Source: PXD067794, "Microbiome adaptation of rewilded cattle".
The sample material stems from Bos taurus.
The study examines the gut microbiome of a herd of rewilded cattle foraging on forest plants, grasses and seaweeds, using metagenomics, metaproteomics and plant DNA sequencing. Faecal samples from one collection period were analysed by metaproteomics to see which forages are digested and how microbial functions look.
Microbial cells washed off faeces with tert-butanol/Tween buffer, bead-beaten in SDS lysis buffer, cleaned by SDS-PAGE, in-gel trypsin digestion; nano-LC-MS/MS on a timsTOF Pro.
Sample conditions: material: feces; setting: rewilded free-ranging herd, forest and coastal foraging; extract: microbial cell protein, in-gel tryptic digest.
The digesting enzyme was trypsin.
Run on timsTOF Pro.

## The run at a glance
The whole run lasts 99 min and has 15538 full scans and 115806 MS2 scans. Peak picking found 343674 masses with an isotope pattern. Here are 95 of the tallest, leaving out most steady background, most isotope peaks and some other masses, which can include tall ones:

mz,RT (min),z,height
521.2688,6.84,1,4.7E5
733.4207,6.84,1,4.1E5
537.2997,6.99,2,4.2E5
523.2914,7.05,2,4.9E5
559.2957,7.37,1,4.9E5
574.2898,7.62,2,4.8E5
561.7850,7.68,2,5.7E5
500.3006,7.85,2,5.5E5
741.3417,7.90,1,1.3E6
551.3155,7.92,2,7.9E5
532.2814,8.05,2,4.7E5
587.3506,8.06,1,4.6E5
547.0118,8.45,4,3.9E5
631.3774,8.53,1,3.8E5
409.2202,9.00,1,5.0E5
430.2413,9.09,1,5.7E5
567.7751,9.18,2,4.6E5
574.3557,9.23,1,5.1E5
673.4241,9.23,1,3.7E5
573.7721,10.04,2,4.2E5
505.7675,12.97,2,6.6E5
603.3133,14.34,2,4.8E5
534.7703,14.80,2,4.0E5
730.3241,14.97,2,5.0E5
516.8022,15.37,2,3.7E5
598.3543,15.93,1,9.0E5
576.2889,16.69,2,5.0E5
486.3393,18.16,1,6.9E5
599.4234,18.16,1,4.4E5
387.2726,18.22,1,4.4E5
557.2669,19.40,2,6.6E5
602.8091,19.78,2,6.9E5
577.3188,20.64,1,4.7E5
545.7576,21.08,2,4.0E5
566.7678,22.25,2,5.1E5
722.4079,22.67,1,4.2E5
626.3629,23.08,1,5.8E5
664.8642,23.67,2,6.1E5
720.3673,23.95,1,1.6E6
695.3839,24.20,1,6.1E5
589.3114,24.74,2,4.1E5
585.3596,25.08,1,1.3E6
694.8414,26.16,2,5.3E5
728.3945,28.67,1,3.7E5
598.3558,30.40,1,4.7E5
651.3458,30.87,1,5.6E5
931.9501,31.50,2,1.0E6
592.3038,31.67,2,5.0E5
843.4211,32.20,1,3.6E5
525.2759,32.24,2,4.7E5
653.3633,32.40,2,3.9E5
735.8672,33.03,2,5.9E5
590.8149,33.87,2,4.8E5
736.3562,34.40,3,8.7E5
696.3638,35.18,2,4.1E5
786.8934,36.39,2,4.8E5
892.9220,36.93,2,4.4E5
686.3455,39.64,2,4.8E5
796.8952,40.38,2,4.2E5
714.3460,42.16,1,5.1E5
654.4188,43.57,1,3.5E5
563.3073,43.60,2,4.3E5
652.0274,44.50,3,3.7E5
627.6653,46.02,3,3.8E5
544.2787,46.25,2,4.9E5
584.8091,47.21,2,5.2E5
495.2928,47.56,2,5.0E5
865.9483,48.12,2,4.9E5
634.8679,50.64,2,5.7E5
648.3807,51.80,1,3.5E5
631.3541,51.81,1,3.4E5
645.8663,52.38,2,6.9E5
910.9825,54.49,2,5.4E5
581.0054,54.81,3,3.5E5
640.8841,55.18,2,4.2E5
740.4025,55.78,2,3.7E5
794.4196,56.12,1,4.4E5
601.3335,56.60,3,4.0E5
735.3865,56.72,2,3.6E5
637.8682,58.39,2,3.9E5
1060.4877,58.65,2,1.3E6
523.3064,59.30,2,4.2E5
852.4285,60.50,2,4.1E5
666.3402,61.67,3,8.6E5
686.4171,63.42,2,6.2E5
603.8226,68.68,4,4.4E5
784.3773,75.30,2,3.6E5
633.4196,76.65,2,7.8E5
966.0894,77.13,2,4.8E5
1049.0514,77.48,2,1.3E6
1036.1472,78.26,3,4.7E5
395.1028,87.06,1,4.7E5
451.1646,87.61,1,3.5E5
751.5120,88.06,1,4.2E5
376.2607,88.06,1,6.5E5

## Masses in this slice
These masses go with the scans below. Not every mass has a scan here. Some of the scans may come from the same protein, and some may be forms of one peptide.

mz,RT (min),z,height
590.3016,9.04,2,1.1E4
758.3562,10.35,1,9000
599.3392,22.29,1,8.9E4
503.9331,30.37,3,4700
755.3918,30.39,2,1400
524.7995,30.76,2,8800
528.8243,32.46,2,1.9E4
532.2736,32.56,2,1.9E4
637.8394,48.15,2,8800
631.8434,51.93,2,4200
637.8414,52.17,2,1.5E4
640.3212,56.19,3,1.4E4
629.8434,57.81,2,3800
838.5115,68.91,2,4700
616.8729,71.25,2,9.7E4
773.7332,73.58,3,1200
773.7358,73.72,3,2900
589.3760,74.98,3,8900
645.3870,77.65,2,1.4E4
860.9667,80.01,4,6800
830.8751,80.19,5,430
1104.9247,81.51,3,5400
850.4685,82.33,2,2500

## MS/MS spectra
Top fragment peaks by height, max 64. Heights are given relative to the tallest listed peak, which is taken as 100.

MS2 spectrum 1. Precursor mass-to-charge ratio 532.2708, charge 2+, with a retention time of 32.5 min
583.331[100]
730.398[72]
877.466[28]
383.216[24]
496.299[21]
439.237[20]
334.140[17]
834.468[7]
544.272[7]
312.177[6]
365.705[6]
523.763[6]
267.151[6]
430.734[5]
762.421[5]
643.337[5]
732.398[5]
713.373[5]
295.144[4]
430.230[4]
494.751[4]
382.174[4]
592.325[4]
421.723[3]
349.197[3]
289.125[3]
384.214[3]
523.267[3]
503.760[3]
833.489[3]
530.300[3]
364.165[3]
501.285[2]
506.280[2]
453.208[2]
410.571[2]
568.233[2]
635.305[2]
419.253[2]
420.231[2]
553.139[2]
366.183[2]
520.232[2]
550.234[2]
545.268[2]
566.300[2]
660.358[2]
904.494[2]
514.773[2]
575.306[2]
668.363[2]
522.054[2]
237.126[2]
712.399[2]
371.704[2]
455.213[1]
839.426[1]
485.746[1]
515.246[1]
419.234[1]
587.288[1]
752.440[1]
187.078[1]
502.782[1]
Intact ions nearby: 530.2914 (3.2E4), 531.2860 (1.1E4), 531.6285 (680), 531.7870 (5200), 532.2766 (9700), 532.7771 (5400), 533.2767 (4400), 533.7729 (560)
Annotation: 267.15 (int(FF-CO)), 295.14 (int(FF)), 312.18 (y2), 334.14 (b3), 364.17 (int(FFS-H2O)), 365.71 (y6++), 366.18 (y3-NH3), 382.17 (int(FFS)), 383.22 (y3), 430.23 (y7-H2O++), 439.24 (y7++), 494.75 (y8-H2O++), 496.30 (y4), 503.76 (y8++), 523.27 (precursor-H2O++), 523.76 (precursor-NH3++), 550.23 (b5-H2O), 566.30 (y5-NH3), 568.23 (b5), 583.33 (y5), 712.40 (y6-H2O), 713.37 (y6-NH3), 730.40 (y6), 877.47 (y7)
Sequence: GEFFSLAHR, probability 99%

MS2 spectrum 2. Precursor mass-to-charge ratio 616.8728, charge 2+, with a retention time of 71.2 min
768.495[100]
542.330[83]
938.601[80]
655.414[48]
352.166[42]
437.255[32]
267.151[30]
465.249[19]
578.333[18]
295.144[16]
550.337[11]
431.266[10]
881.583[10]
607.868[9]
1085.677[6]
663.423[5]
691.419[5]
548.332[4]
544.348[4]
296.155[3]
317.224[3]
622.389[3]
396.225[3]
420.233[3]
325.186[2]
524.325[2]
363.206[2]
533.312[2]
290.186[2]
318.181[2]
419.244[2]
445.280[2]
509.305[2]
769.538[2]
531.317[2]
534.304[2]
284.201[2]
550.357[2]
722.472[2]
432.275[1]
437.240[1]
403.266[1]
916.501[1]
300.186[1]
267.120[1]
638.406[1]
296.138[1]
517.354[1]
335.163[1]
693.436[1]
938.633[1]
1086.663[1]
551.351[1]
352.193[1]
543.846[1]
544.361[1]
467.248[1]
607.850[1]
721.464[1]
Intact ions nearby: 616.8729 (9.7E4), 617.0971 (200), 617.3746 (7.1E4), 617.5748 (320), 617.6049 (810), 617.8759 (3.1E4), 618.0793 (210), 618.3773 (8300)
Annotation: 267.15 (a2), 295.14 (b2), 318.18 (int(FGI)), 325.19 (int(PQV)), 352.17 (b3), 396.23 (int(PQVA)), 431.27 (int(FGIL)), 437.26 (a4), 445.28 (y4), 465.25 (b4), 542.33 (y5), 550.34 (a5), 578.33 (b5), 607.87 (precursor-H2O++), 655.41 (y6), 663.42 (a6), 691.42 (b6), 768.50 (y7), 881.58 (y8), 938.60 (y9), 1085.68 (y10)
Sequence: FFGILIPQVAK, probability 99%

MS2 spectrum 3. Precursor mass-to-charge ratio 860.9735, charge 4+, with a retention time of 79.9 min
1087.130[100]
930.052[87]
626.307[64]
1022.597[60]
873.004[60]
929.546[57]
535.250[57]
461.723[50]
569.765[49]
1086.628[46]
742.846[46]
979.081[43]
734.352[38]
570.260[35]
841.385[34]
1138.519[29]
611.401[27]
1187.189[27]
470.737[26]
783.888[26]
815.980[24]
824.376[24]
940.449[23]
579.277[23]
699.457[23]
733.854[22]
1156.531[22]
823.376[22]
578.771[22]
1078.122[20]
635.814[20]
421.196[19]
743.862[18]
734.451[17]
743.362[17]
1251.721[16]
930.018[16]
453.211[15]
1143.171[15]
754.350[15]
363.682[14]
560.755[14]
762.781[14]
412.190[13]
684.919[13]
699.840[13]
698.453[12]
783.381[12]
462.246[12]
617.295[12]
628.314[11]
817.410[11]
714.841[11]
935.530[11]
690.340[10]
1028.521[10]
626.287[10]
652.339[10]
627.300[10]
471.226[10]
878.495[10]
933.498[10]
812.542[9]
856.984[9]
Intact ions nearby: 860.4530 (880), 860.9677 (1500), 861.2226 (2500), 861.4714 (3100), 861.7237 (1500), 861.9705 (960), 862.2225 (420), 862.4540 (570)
Annotation: 412.19 (b8-H2O++), 421.20 (b8++), 453.21 (b4), 461.72 (b9-H2O++), 535.25 (b10++), 569.77 (b11-H2O++), 578.77 (b11++), 579.28 (b11++ isotope), 611.40 (y11++), 626.31 (b12-H2O++), 684.92 (y12++), 690.34 (b13-H2O++), 698.45 (y6), 733.85 (b14-H2O++), 734.35 (b14-H2O++ isotope), 734.45 (y13++), 742.85 (b14++), 754.35 (b7), 783.38 (b15-H2O++), 815.98 (y14++), 823.38 (b8-H2O), 841.39 (b8), 873.00 (y15++), 929.55 (y16++), 930.05 (y16++ isotope), 940.45 (b9), 979.08 (y17++), 1022.60 (y18++), 1078.12 (y19-NH3++), 1086.63 (y19++), 1087.13 (y19++ isotope), 1138.52 (b11-H2O), 1143.17 (y20++), 1156.53 (b11)
Sequence: HSDIGPFSVESLQSVINYVM[Oxidation]PTIVLPVINKK, probability 99%

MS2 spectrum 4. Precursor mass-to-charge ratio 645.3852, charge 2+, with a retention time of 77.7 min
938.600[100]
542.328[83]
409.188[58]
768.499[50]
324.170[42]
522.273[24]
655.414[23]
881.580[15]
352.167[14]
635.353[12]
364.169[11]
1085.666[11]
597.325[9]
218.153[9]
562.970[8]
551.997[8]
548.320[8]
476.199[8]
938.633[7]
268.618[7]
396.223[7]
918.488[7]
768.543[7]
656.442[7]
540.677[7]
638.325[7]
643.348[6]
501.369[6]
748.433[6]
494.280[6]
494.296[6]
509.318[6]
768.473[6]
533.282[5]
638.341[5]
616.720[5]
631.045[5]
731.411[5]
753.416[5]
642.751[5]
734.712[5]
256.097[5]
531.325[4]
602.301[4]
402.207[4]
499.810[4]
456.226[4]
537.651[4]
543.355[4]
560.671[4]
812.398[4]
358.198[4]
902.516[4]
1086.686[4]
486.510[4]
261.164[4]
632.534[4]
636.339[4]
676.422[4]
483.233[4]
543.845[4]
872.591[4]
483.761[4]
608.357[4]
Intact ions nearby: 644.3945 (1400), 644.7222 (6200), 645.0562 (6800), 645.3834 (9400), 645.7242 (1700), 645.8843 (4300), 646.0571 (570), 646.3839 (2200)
Against scan 2, this peptide measures about 57.02 Da heavier. The peaks in common include that scan's y5, y6, y7, y8, y9 and y10. Shifted by that mass: that scan's b2 to 352.17, b3 to 409.19, b4 to 522.27, b5 to 635.35, b6 to 748.43.
Annotation: 218.15 (y2), 324.17 (a2), 352.17 (b2), 396.22 (int(PQVA)), 409.19 (b3), 494.28 (a4), 522.27 (b4), 542.33 (y5), 635.35 (b5), 655.41 (y6), 748.43 (b6), 768.50 (y7), 881.58 (y8), 938.60 (y9), 1085.67 (y10)
Sequence: [Carbamidomethyl]-FFGILIPQVAK, probability 85%

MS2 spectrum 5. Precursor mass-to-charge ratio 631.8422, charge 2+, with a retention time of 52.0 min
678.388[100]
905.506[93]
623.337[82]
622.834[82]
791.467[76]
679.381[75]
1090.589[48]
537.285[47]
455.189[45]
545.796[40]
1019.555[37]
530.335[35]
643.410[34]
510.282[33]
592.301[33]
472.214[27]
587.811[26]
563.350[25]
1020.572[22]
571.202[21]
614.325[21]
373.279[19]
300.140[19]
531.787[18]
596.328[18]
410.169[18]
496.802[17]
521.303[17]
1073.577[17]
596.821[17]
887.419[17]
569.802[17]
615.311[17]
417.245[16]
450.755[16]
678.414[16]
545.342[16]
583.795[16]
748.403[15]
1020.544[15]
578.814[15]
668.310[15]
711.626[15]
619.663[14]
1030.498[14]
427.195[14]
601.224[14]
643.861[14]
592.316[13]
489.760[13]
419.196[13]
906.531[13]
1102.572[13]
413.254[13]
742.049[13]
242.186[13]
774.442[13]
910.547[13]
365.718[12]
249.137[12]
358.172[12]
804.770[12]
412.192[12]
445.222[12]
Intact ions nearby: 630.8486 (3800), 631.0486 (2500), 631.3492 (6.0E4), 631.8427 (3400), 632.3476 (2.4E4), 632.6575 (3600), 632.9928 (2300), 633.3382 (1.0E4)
Annotation: 242.19 (y2-H2O), 358.17 (b4), 373.28 (y3), 455.19 (b5-NH3), 472.21 (b5), 510.28 (y8++), 537.29 (y9-NH3++), 545.34 (y4-H2O), 545.80 (y9++), 563.35 (y4), 587.81 (y10-NH3++), 596.33 (y10++), 622.83 (precursor-H2O++), 623.34 (precursor-NH3++), 678.39 (y5), 774.44 (y6-NH3), 791.47 (y6), 905.51 (y7), 1019.56 (y8), 1073.58 (y9-NH3), 1090.59 (y9)
Sequence: ATANNLDW[Trp->Kynurenin]LLK, probability 90%

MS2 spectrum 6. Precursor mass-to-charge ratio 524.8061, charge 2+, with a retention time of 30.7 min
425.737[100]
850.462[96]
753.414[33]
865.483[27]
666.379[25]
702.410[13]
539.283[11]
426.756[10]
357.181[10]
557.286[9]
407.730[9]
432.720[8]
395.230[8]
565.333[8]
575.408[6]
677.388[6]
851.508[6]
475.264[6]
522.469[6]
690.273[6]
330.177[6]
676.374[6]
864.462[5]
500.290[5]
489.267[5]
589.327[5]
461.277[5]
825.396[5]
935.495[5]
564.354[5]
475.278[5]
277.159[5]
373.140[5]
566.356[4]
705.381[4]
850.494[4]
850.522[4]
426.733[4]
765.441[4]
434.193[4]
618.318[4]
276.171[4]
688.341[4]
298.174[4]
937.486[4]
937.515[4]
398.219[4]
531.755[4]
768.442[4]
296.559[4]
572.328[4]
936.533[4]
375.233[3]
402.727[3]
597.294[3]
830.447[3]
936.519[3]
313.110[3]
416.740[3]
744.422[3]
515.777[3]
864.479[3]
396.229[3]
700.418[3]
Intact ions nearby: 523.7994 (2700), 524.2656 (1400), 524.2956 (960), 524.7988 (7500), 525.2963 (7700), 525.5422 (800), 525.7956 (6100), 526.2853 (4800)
Annotation: 276.17 (y2-H2O), 277.16 (y2-NH3), 395.23 (y3), 416.74 (y8-H2O++), 425.74 (y8++), 475.28 (y9++), 565.33 (y5), 666.38 (y6), 753.41 (y7), 850.46 (y8)
Sequence: VVPSTAVTFK, probability 99%

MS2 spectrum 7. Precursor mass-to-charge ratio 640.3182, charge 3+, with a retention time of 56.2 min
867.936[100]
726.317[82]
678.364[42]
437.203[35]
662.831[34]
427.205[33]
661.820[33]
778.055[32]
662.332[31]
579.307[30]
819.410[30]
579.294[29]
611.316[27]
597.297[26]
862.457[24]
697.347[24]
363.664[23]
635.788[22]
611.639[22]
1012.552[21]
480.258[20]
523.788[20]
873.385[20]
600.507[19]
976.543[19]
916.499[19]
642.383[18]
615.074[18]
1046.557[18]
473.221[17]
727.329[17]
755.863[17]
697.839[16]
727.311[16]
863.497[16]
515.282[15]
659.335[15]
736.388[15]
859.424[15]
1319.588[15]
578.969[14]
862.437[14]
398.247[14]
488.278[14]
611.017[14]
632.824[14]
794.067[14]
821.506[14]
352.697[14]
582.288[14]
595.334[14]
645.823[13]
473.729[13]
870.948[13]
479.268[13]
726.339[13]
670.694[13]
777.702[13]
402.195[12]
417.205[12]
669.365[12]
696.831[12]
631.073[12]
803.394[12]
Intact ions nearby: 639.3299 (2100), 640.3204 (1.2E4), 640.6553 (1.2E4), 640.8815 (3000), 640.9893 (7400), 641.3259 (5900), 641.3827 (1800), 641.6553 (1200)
Annotation: 363.66 (y6++), 427.21 (y3), 437.20 (y7++), 579.29 (b6-H2O), 597.30 (b6), 661.82 (y12++), 697.35 (y13++), 726.32 (y6), 819.41 (y15++), 859.42 (y16-NH3++), 862.44 (b9), 867.94 (y16++), 873.39 (y7), 1046.56 (b11)
Sequence: SPPPFAPPALAFPSDHDR, probability 90%

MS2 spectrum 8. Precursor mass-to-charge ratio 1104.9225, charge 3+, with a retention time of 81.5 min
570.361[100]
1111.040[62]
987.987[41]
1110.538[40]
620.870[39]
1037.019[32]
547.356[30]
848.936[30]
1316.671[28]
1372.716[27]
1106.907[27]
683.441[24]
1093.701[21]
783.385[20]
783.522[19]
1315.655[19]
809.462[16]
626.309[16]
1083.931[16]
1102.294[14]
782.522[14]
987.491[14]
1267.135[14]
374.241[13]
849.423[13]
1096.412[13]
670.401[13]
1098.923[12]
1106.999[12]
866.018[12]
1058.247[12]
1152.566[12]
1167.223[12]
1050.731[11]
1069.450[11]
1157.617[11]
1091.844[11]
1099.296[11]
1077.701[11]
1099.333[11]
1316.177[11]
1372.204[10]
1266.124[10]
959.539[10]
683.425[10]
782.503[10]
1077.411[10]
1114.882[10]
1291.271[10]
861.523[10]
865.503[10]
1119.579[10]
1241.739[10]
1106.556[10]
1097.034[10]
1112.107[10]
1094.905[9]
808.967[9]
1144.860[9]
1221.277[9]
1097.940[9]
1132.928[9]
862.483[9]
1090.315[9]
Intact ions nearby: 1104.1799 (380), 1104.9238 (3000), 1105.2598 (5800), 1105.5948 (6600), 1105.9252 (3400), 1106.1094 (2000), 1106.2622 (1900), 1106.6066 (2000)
Relative to scan 3, the neutral mass is about 128.12 Da lighter. Shifted by that mass, divided by the ion's charge: that scan's y12++ to 620.87 (y11++ here), y13++ to 670.40 (y12++ here), y16++ to 865.50 (y15++ here).
Annotation: 374.24 (y3), 547.36 (y10++), 570.36 (y5), 620.87 (y11++), 626.31 (b12-H2O++), 670.40 (y12++), 683.44 (y6), 782.52 (y7), 783.39 (b15-H2O++), 808.97 (y14++), 809.46 (y14++ isotope), 848.94 (b16++), 865.50 (y15++), 987.49 (b18++), 1037.02 (b19++), 1093.70 (y10), 1098.92 (precursor-H2O+++), 1110.54 (b20++), 1111.04 (b20++ isotope), 1266.12 (b23++), 1315.66 (b24++), 1372.20 (b25++), 1372.72 (b25++ isotope)
Sequence: HSDIGPFSVESLQSVINYVM[Oxidation]PTIVLPVINK, probability 90%

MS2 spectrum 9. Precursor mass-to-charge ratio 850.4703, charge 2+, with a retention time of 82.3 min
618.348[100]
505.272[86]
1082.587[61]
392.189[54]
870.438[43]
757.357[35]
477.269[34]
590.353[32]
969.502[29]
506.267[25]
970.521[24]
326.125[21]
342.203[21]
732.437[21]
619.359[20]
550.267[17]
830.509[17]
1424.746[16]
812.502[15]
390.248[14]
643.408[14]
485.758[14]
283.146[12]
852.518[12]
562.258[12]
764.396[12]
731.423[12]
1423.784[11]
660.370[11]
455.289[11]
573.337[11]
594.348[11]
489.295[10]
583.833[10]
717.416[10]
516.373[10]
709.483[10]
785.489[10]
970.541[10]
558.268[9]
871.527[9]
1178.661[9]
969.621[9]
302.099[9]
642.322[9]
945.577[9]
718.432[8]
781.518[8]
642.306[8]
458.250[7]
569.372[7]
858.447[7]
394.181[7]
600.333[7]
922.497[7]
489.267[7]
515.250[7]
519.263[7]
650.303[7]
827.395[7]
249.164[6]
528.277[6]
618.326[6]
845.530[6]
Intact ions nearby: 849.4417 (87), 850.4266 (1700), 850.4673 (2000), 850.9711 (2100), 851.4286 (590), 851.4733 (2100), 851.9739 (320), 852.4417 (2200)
Annotation: 249.16 (a2), 342.20 (int(IDL)), 392.19 (b3), 455.29 (int(IDLL)), 477.27 (a4), 505.27 (b4), 528.28 (y4), 590.35 (a5), 600.33 (b5-H2O), 618.35 (b5), 642.32 (y5), 731.42 (b6), 757.36 (y6), 812.50 (b7-H2O), 830.51 (b7), 870.44 (y7), 969.50 (y8), 1082.59 (y9), 1178.66 (y10-NH3), 1423.78 (y12)
Sequence: YIDLLLVLDNAFYK, probability 99%

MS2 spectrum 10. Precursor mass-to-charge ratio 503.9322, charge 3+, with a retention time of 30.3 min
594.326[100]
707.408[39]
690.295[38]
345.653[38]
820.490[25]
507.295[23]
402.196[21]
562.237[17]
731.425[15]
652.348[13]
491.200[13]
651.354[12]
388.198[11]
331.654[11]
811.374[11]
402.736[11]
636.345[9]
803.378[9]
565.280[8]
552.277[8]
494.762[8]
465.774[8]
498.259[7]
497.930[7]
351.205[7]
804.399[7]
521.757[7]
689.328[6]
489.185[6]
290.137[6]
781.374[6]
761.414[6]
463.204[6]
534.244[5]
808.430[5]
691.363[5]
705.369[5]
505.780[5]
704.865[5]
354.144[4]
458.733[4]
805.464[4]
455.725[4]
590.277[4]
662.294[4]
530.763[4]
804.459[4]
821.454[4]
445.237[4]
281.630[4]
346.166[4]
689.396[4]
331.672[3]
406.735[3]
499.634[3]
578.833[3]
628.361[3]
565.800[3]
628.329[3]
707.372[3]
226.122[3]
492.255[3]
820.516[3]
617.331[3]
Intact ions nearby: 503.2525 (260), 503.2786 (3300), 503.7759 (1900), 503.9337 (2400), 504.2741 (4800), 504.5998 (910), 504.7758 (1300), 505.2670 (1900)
Annotation: 345.65 (b6++), 351.21 (y3), 354.14 (b3), 402.20 (b7++), 458.73 (b8++), 463.20 (a4), 465.77 (y9-H2O++), 491.20 (b4), 497.93 (precursor-H2O+++), 498.26 (precursor-NH3+++), 507.30 (y5), 521.76 (b10-H2O++), 530.76 (b10++), 534.24 (a5), 562.24 (b5), 578.83 (y11++), 594.33 (y6), 636.35 (y12++), 689.40 (y7-H2O), 690.30 (b6), 704.87 (y13++), 705.37 (y13++ isotope), 707.41 (y7), 803.38 (b7), 820.49 (y8)
Sequence: THDHAQLLSGVGFK, probability 99%

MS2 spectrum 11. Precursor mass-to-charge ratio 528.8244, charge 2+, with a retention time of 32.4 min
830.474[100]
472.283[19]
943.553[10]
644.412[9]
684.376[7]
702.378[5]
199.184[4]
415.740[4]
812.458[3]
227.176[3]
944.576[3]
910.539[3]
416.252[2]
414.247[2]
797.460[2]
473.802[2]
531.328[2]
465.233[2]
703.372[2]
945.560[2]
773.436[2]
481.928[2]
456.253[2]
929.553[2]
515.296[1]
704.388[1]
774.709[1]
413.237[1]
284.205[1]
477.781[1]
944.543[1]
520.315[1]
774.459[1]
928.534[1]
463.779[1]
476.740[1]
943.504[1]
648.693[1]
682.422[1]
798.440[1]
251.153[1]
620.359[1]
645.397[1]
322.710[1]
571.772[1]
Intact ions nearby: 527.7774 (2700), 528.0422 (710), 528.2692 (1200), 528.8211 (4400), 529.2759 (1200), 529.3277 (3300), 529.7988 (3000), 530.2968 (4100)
Annotation: 199.18 (a2), 227.18 (b2), 322.71 (y5++), 413.24 (b4), 415.74 (y7++), 472.28 (y8++), 520.32 (precursor-NH3++), 531.33 (y4), 644.41 (y5), 682.42 (b6), 773.44 (y6), 812.46 (y7-H2O), 830.47 (y7), 910.54 (b8), 943.55 (y8)
Sequence: LIGELRLDK, probability 99%

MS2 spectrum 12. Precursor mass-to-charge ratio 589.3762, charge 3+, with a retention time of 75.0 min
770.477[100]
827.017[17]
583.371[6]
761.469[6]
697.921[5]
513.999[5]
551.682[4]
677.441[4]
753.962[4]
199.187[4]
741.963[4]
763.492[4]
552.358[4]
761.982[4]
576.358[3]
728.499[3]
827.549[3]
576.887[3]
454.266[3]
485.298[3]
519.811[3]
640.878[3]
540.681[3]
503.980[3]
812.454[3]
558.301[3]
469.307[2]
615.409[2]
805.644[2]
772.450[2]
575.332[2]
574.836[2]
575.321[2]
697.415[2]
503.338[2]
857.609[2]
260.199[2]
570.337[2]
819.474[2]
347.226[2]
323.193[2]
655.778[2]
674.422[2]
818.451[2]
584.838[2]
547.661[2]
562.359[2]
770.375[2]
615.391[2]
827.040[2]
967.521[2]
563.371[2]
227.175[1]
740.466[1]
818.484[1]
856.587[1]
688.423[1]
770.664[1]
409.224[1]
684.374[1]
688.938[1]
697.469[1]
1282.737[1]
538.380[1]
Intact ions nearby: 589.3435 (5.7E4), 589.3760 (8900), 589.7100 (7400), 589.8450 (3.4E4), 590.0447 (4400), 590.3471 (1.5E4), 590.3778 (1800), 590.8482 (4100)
Against scan 11, this peptide measures about 709.47 Da heavier. Shared peaks include scan 11's b2. Shifted by that mass, divided by the ion's charge: scan 11's y5++ to 677.44 (y11++ here), y7++ to 770.48 (y13++ here), y8++ to 827.02 (y14++ here).
Annotation: 227.18 (b2), 260.20 (y2), 485.30 (y4-NH3), 519.81 (b9++), 551.68 (y14+++), 576.36 (b10++), 583.37 (precursor-H2O+++), 615.41 (y5), 677.44 (y11++), 728.50 (y6), 741.96 (y12++), 753.96 (b13++), 761.47 (y13-H2O++), 770.48 (y13++), 827.02 (y14++), 856.59 (y7)
Sequence: LIGELRLDKLLLELK, probability 99%

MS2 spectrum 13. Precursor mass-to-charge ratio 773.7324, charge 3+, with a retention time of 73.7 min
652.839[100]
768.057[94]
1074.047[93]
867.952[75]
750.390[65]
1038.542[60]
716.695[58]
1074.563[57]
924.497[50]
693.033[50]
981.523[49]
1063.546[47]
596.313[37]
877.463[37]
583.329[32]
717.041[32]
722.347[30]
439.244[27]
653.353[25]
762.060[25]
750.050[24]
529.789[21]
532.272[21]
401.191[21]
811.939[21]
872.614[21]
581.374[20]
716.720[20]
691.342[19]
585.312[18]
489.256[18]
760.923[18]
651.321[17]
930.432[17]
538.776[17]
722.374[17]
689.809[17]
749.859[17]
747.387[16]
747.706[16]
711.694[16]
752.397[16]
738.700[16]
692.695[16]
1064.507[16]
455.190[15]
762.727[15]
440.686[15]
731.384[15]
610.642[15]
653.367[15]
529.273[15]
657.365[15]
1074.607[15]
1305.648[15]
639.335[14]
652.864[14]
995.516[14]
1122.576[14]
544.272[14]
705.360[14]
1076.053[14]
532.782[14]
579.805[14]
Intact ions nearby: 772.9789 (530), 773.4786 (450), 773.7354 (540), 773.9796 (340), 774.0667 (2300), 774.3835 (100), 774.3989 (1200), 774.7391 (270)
Relative to scan 1, the neutral mass is about 1255.65 Da heavier. The peaks in common include that scan's y5, y7 and y7++.
Annotation: 439.24 (y7++), 455.19 (b5-NH3), 532.27 (y9++), 583.33 (y5), 596.31 (y10++), 652.86 (y11++), 653.37 (y11++ isotope), 692.70 (y17+++), 768.06 (precursor-NH3+++), 867.95 (y14++), 877.46 (y7), 924.50 (y15++), 981.52 (y16++), 995.52 (b18-H2O++), 1038.54 (y17++), 1063.55 (y9), 1074.05 (y18++)
Sequence: ATANNLDW[Oxidation]LLKGEFFSLAHR, probability 70%

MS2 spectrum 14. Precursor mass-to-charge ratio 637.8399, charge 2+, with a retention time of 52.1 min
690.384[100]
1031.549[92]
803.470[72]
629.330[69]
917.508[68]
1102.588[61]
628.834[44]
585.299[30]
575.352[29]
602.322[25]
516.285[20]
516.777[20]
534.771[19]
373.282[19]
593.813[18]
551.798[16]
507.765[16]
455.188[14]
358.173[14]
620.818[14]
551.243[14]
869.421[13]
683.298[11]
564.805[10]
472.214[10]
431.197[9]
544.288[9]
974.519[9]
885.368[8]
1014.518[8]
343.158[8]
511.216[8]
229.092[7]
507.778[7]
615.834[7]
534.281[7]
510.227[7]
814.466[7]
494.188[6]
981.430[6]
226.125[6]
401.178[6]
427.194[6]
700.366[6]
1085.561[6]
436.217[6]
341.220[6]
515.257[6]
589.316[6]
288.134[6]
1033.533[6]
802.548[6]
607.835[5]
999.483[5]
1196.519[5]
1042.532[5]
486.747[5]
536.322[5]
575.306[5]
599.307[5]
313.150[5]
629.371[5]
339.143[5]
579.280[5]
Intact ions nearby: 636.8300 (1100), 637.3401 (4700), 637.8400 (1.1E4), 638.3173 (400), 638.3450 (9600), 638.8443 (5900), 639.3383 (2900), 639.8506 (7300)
Relative to scan 5, this peptide measures about 12.00 Da heavier. Shared peaks include scan 5's b4, b5 and y3. Moved by the same mass: scan 5's y4 to 575.35, y5 to 690.38, y6 to 803.47, y7 to 917.51, y8 to 1031.55.
Annotation: 229.09 (int(NN)), 358.17 (b4), 373.28 (y3), 401.18 (int(TANN)), 455.19 (b5-NH3), 472.21 (b5), 507.77 (y8-NH3++), 516.29 (y8++), 551.80 (y9++), 575.35 (y4), 585.30 (b6), 593.81 (y10-NH3++), 602.32 (y10++), 628.83 (precursor-H2O++), 629.33 (precursor-NH3++), 683.30 (b7-NH3), 690.38 (y5), 803.47 (y6), 885.37 (b8-NH3), 917.51 (y7), 1014.52 (y8-NH3), 1031.55 (y8), 1085.56 (y9-NH3), 1102.59 (y9)
Sequence: ATANNLDW[Oxidation]LLK, probability 75%

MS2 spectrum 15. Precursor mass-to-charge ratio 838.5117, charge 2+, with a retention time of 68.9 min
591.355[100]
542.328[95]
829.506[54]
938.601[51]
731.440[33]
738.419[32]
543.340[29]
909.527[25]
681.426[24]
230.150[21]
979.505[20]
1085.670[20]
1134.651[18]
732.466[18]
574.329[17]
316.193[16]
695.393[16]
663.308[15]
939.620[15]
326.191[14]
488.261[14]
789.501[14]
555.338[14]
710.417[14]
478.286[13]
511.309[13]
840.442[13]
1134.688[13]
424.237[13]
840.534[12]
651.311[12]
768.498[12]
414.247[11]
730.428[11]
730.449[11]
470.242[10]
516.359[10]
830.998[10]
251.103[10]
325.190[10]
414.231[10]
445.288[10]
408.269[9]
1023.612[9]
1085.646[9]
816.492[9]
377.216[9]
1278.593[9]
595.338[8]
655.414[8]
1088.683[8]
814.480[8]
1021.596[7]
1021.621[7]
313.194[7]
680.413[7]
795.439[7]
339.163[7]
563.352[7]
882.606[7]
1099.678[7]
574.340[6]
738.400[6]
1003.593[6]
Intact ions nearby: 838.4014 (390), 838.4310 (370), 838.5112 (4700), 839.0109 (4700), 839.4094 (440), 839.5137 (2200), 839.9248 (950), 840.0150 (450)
Relative to scan 2, the neutral mass is about 443.28 Da heavier. Recurring here: scan 2's y5, y6, y7, y9 and y10. Moved by the same mass: that scan's b2 to 738.42 (b6 here), b3 to 795.44 (b7 here), b5 to 1021.60 (b9 here), b6 to 1134.69 (b10 here).
Annotation: 230.15 (int(TK)), 377.22 (int(TKF)), 511.31 (b9++), 542.33 (y5), 543.34 (y10++), 563.35 (a5), 574.33 (b5-NH3), 591.36 (b5), 655.41 (y6), 680.41 (b12++), 731.44 (y13++), 738.42 (b6), 768.50 (y7), 795.44 (b7), 829.51 (precursor-H2O++), 938.60 (y9), 1003.59 (b9-H2O), 1021.60 (b9), 1085.67 (y10), 1134.69 (b10)
Sequence: LTTKFFGILIPQVAK, probability 99%

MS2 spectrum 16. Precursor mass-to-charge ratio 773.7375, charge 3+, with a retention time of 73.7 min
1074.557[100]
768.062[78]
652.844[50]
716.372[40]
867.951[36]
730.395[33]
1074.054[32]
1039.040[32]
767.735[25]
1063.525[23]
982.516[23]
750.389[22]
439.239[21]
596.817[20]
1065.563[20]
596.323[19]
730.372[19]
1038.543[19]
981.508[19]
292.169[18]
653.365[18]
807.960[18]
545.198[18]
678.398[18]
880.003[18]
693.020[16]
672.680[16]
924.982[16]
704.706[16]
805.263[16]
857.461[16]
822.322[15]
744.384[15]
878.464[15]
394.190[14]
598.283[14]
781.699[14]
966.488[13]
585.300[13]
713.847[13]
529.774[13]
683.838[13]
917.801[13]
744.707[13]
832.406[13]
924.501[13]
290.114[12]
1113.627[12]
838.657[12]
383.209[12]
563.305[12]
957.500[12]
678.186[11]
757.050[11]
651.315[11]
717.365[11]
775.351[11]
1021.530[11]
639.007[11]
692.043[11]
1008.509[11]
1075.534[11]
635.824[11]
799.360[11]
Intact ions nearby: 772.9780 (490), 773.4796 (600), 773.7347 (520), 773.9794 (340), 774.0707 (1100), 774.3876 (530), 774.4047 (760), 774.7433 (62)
Relative to scan 1, this peptide measures about 1255.66 Da heavier. The peaks in common include scan 1's y3, y6 and y7++.
Annotation: 292.17 (y5++), 383.21 (y3), 439.24 (y7++), 585.30 (b6), 596.32 (y10++), 716.37 (y18+++), 730.40 (y6), 767.74 (precursor-H2O+++), 768.06 (precursor-NH3+++), 867.95 (y14++), 924.50 (y15++), 981.51 (y16++), 1038.54 (y17++), 1039.04 (y17++ isotope), 1063.53 (y9), 1065.56 (y18-NH3++), 1074.05 (y18++)
Sequence: ATANNLDW[Oxidation]LLKGEFFSLAHR, probability 70%

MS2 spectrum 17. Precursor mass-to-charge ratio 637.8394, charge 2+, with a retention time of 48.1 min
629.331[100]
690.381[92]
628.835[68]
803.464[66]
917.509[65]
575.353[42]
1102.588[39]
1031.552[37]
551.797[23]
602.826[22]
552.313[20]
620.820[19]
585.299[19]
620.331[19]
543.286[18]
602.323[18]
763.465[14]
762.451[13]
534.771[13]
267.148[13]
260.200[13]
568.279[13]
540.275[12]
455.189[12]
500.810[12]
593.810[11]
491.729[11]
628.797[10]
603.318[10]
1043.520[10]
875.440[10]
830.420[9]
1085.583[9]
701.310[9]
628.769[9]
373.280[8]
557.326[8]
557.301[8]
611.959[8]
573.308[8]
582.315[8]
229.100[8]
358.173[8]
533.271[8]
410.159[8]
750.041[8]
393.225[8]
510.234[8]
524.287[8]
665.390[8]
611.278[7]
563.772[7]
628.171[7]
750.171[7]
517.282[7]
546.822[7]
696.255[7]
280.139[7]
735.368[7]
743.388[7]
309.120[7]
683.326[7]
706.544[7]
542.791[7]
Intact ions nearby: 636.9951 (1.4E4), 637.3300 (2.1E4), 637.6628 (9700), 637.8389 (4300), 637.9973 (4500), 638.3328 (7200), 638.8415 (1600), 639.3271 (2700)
Compared with scan 5, this peptide measures about 11.99 Da heavier. The peaks in common include scan 5's b4 and y3. Moved by the same mass: that scan's y4 to 575.35, y5 to 690.38, y6 to 803.46, y7 to 917.51, y8 to 1031.55.
Annotation: 260.20 (y2), 358.17 (b4), 373.28 (y3), 455.19 (b5-NH3), 542.79 (y9-H2O++), 543.29 (y9-NH3++), 551.80 (y9++), 557.30 (a6), 568.28 (b6-NH3), 575.35 (y4), 585.30 (b6), 593.81 (y10-NH3++), 602.32 (y10++), 602.83 (y10++ isotope), 628.84 (precursor-H2O++), 629.33 (precursor-NH3++), 690.38 (y5), 803.46 (y6), 917.51 (y7), 1031.55 (y8), 1102.59 (y9)
Sequence: ATANNLDW[Oxidation]LLK, probability 90%

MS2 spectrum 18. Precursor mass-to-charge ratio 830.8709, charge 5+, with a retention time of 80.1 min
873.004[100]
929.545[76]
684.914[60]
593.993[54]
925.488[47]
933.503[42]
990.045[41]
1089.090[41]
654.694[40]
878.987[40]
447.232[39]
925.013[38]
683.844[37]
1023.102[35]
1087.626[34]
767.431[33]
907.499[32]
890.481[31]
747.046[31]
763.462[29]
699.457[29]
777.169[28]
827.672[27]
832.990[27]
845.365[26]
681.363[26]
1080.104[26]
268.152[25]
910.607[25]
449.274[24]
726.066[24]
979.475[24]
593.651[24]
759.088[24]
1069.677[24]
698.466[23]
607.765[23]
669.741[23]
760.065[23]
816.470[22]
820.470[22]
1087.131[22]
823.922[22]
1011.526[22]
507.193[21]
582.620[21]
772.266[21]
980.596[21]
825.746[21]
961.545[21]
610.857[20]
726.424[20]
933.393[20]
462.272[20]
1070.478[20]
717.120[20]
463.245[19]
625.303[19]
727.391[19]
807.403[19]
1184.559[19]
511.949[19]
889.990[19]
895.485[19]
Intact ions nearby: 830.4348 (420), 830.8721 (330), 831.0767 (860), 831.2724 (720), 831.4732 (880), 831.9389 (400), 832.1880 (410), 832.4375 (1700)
Against scan 3, the neutral mass is about 709.45 Da heavier. Recurring here: scan 3's y12++, y15++ and y16++. Shifted by that mass, divided by the ion's charge: scan 3's b10++ to 889.99 (b16++ here), b11++ to 933.50 (b17++ here).
Annotation: 684.91 (y12++), 873.00 (y15++), 889.99 (b16++), 910.61 (y8), 929.55 (y16++), 933.50 (b17++), 990.05 (b18++)
Sequence: LLLELKHSDIGPFSVESLQSVINYVM[Oxidation]PTIVLPVINKK, probability 60%

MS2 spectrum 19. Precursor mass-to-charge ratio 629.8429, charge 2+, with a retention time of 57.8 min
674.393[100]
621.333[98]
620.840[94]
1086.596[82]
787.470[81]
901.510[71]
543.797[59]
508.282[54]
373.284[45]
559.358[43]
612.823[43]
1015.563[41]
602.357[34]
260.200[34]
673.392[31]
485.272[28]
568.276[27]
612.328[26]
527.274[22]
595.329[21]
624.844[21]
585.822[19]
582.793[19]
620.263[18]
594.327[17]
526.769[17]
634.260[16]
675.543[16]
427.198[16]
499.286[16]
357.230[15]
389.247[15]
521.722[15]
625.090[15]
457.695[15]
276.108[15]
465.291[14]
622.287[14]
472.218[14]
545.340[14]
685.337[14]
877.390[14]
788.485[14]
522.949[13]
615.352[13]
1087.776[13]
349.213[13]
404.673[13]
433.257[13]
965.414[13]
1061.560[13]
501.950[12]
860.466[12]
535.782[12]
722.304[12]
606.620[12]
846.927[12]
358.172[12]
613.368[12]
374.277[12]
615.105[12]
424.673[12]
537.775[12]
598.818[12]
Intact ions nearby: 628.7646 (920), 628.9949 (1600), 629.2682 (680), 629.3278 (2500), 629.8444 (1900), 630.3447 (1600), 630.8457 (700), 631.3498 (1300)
Relative to scan 5, this peptide measures about 4.00 Da lighter. Recurring here: scan 5's b4, b5 and y3. Shifted by that mass: that scan's y4 to 559.36, y5 to 674.39, y6 to 787.47, y7 to 901.51, y8 to 1015.56.
Annotation: 260.20 (y2), 358.17 (b4), 373.28 (y3), 472.22 (b5), 499.29 (y8-H2O++), 508.28 (y8++), 543.80 (y9++), 559.36 (y4), 568.28 (b6-NH3), 585.82 (y10-NH3++), 594.33 (y10++), 620.84 (precursor-H2O++), 621.33 (precursor-NH3++), 674.39 (y5), 787.47 (y6), 901.51 (y7), 1015.56 (y8), 1086.60 (y9)
Sequence: ATANNLDWLLK, probability 99%

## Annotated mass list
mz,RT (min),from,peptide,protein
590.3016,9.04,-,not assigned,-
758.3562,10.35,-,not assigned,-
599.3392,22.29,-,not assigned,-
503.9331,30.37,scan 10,THDHAQLLSGVGFK,ADAMDEC1
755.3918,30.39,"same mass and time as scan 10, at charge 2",THDHAQLLSGVGFK,ADAMDEC1
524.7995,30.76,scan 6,VVPSTAVTFK,ADAMDEC1
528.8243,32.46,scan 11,LIGELRLDK,BPI
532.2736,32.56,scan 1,GEFFSLAHR,BPI
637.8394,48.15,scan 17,ATANNLDW[Oxidation]LLK,BPI
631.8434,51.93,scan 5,ATANNLDW[Trp->Kynurenin]LLK,BPI
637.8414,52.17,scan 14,ATANNLDW[Oxidation]LLK (uncertain),"BPI, if the peptide is right"
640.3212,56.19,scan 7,SPPPFAPPALAFPSDHDR,BPI
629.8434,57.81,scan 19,ATANNLDWLLK,BPI
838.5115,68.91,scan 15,LTTKFFGILIPQVAK,BPI
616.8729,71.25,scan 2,FFGILIPQVAK,BPI
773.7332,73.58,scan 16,ATANNLDW[Oxidation]LLKGEFFSLAHR (uncertain),"BPI, if the peptide is right"
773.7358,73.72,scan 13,ATANNLDW[Oxidation]LLKGEFFSLAHR (uncertain),"BPI, if the peptide is right"
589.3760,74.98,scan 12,LIGELRLDKLLLELK,BPI
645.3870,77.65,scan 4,[Carbamidomethyl]-FFGILIPQVAK,BPI
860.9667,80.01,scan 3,HSDIGPFSVESLQSVINYVM[Oxidation]PTIVLPVINKK,BPI
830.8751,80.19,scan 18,LLLELKHSDIGPFSVESLQSVINYVM[Oxidation]PTIVLPVINKK (uncertain),"BPI, if the peptide is right"
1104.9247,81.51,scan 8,HSDIGPFSVESLQSVINYVM[Oxidation]PTIVLPVINK,BPI
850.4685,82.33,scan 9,YIDLLLVLDNAFYK,ADAMDEC1

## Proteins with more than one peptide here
- Scans 1, 2, 3, 4, 5, 7, 8, 11, 12, 15, 17 and 19: 9 peptides of Bactericidal permeability-increasing protein (BPI, P17453). These scans cover residues 241-278, 319-333 and 401-446 of its 482 residues. Scans 13, 14, 16 and 18 may belong here too.
- Scans 6, 9 and 10: 3 peptides of ADAM like decysin 1 (ADAMDEC1, A0AAA9SJC3). These scans cover residues 993-1006, 1053-1062 and 1077-1090 of its 1240 residues.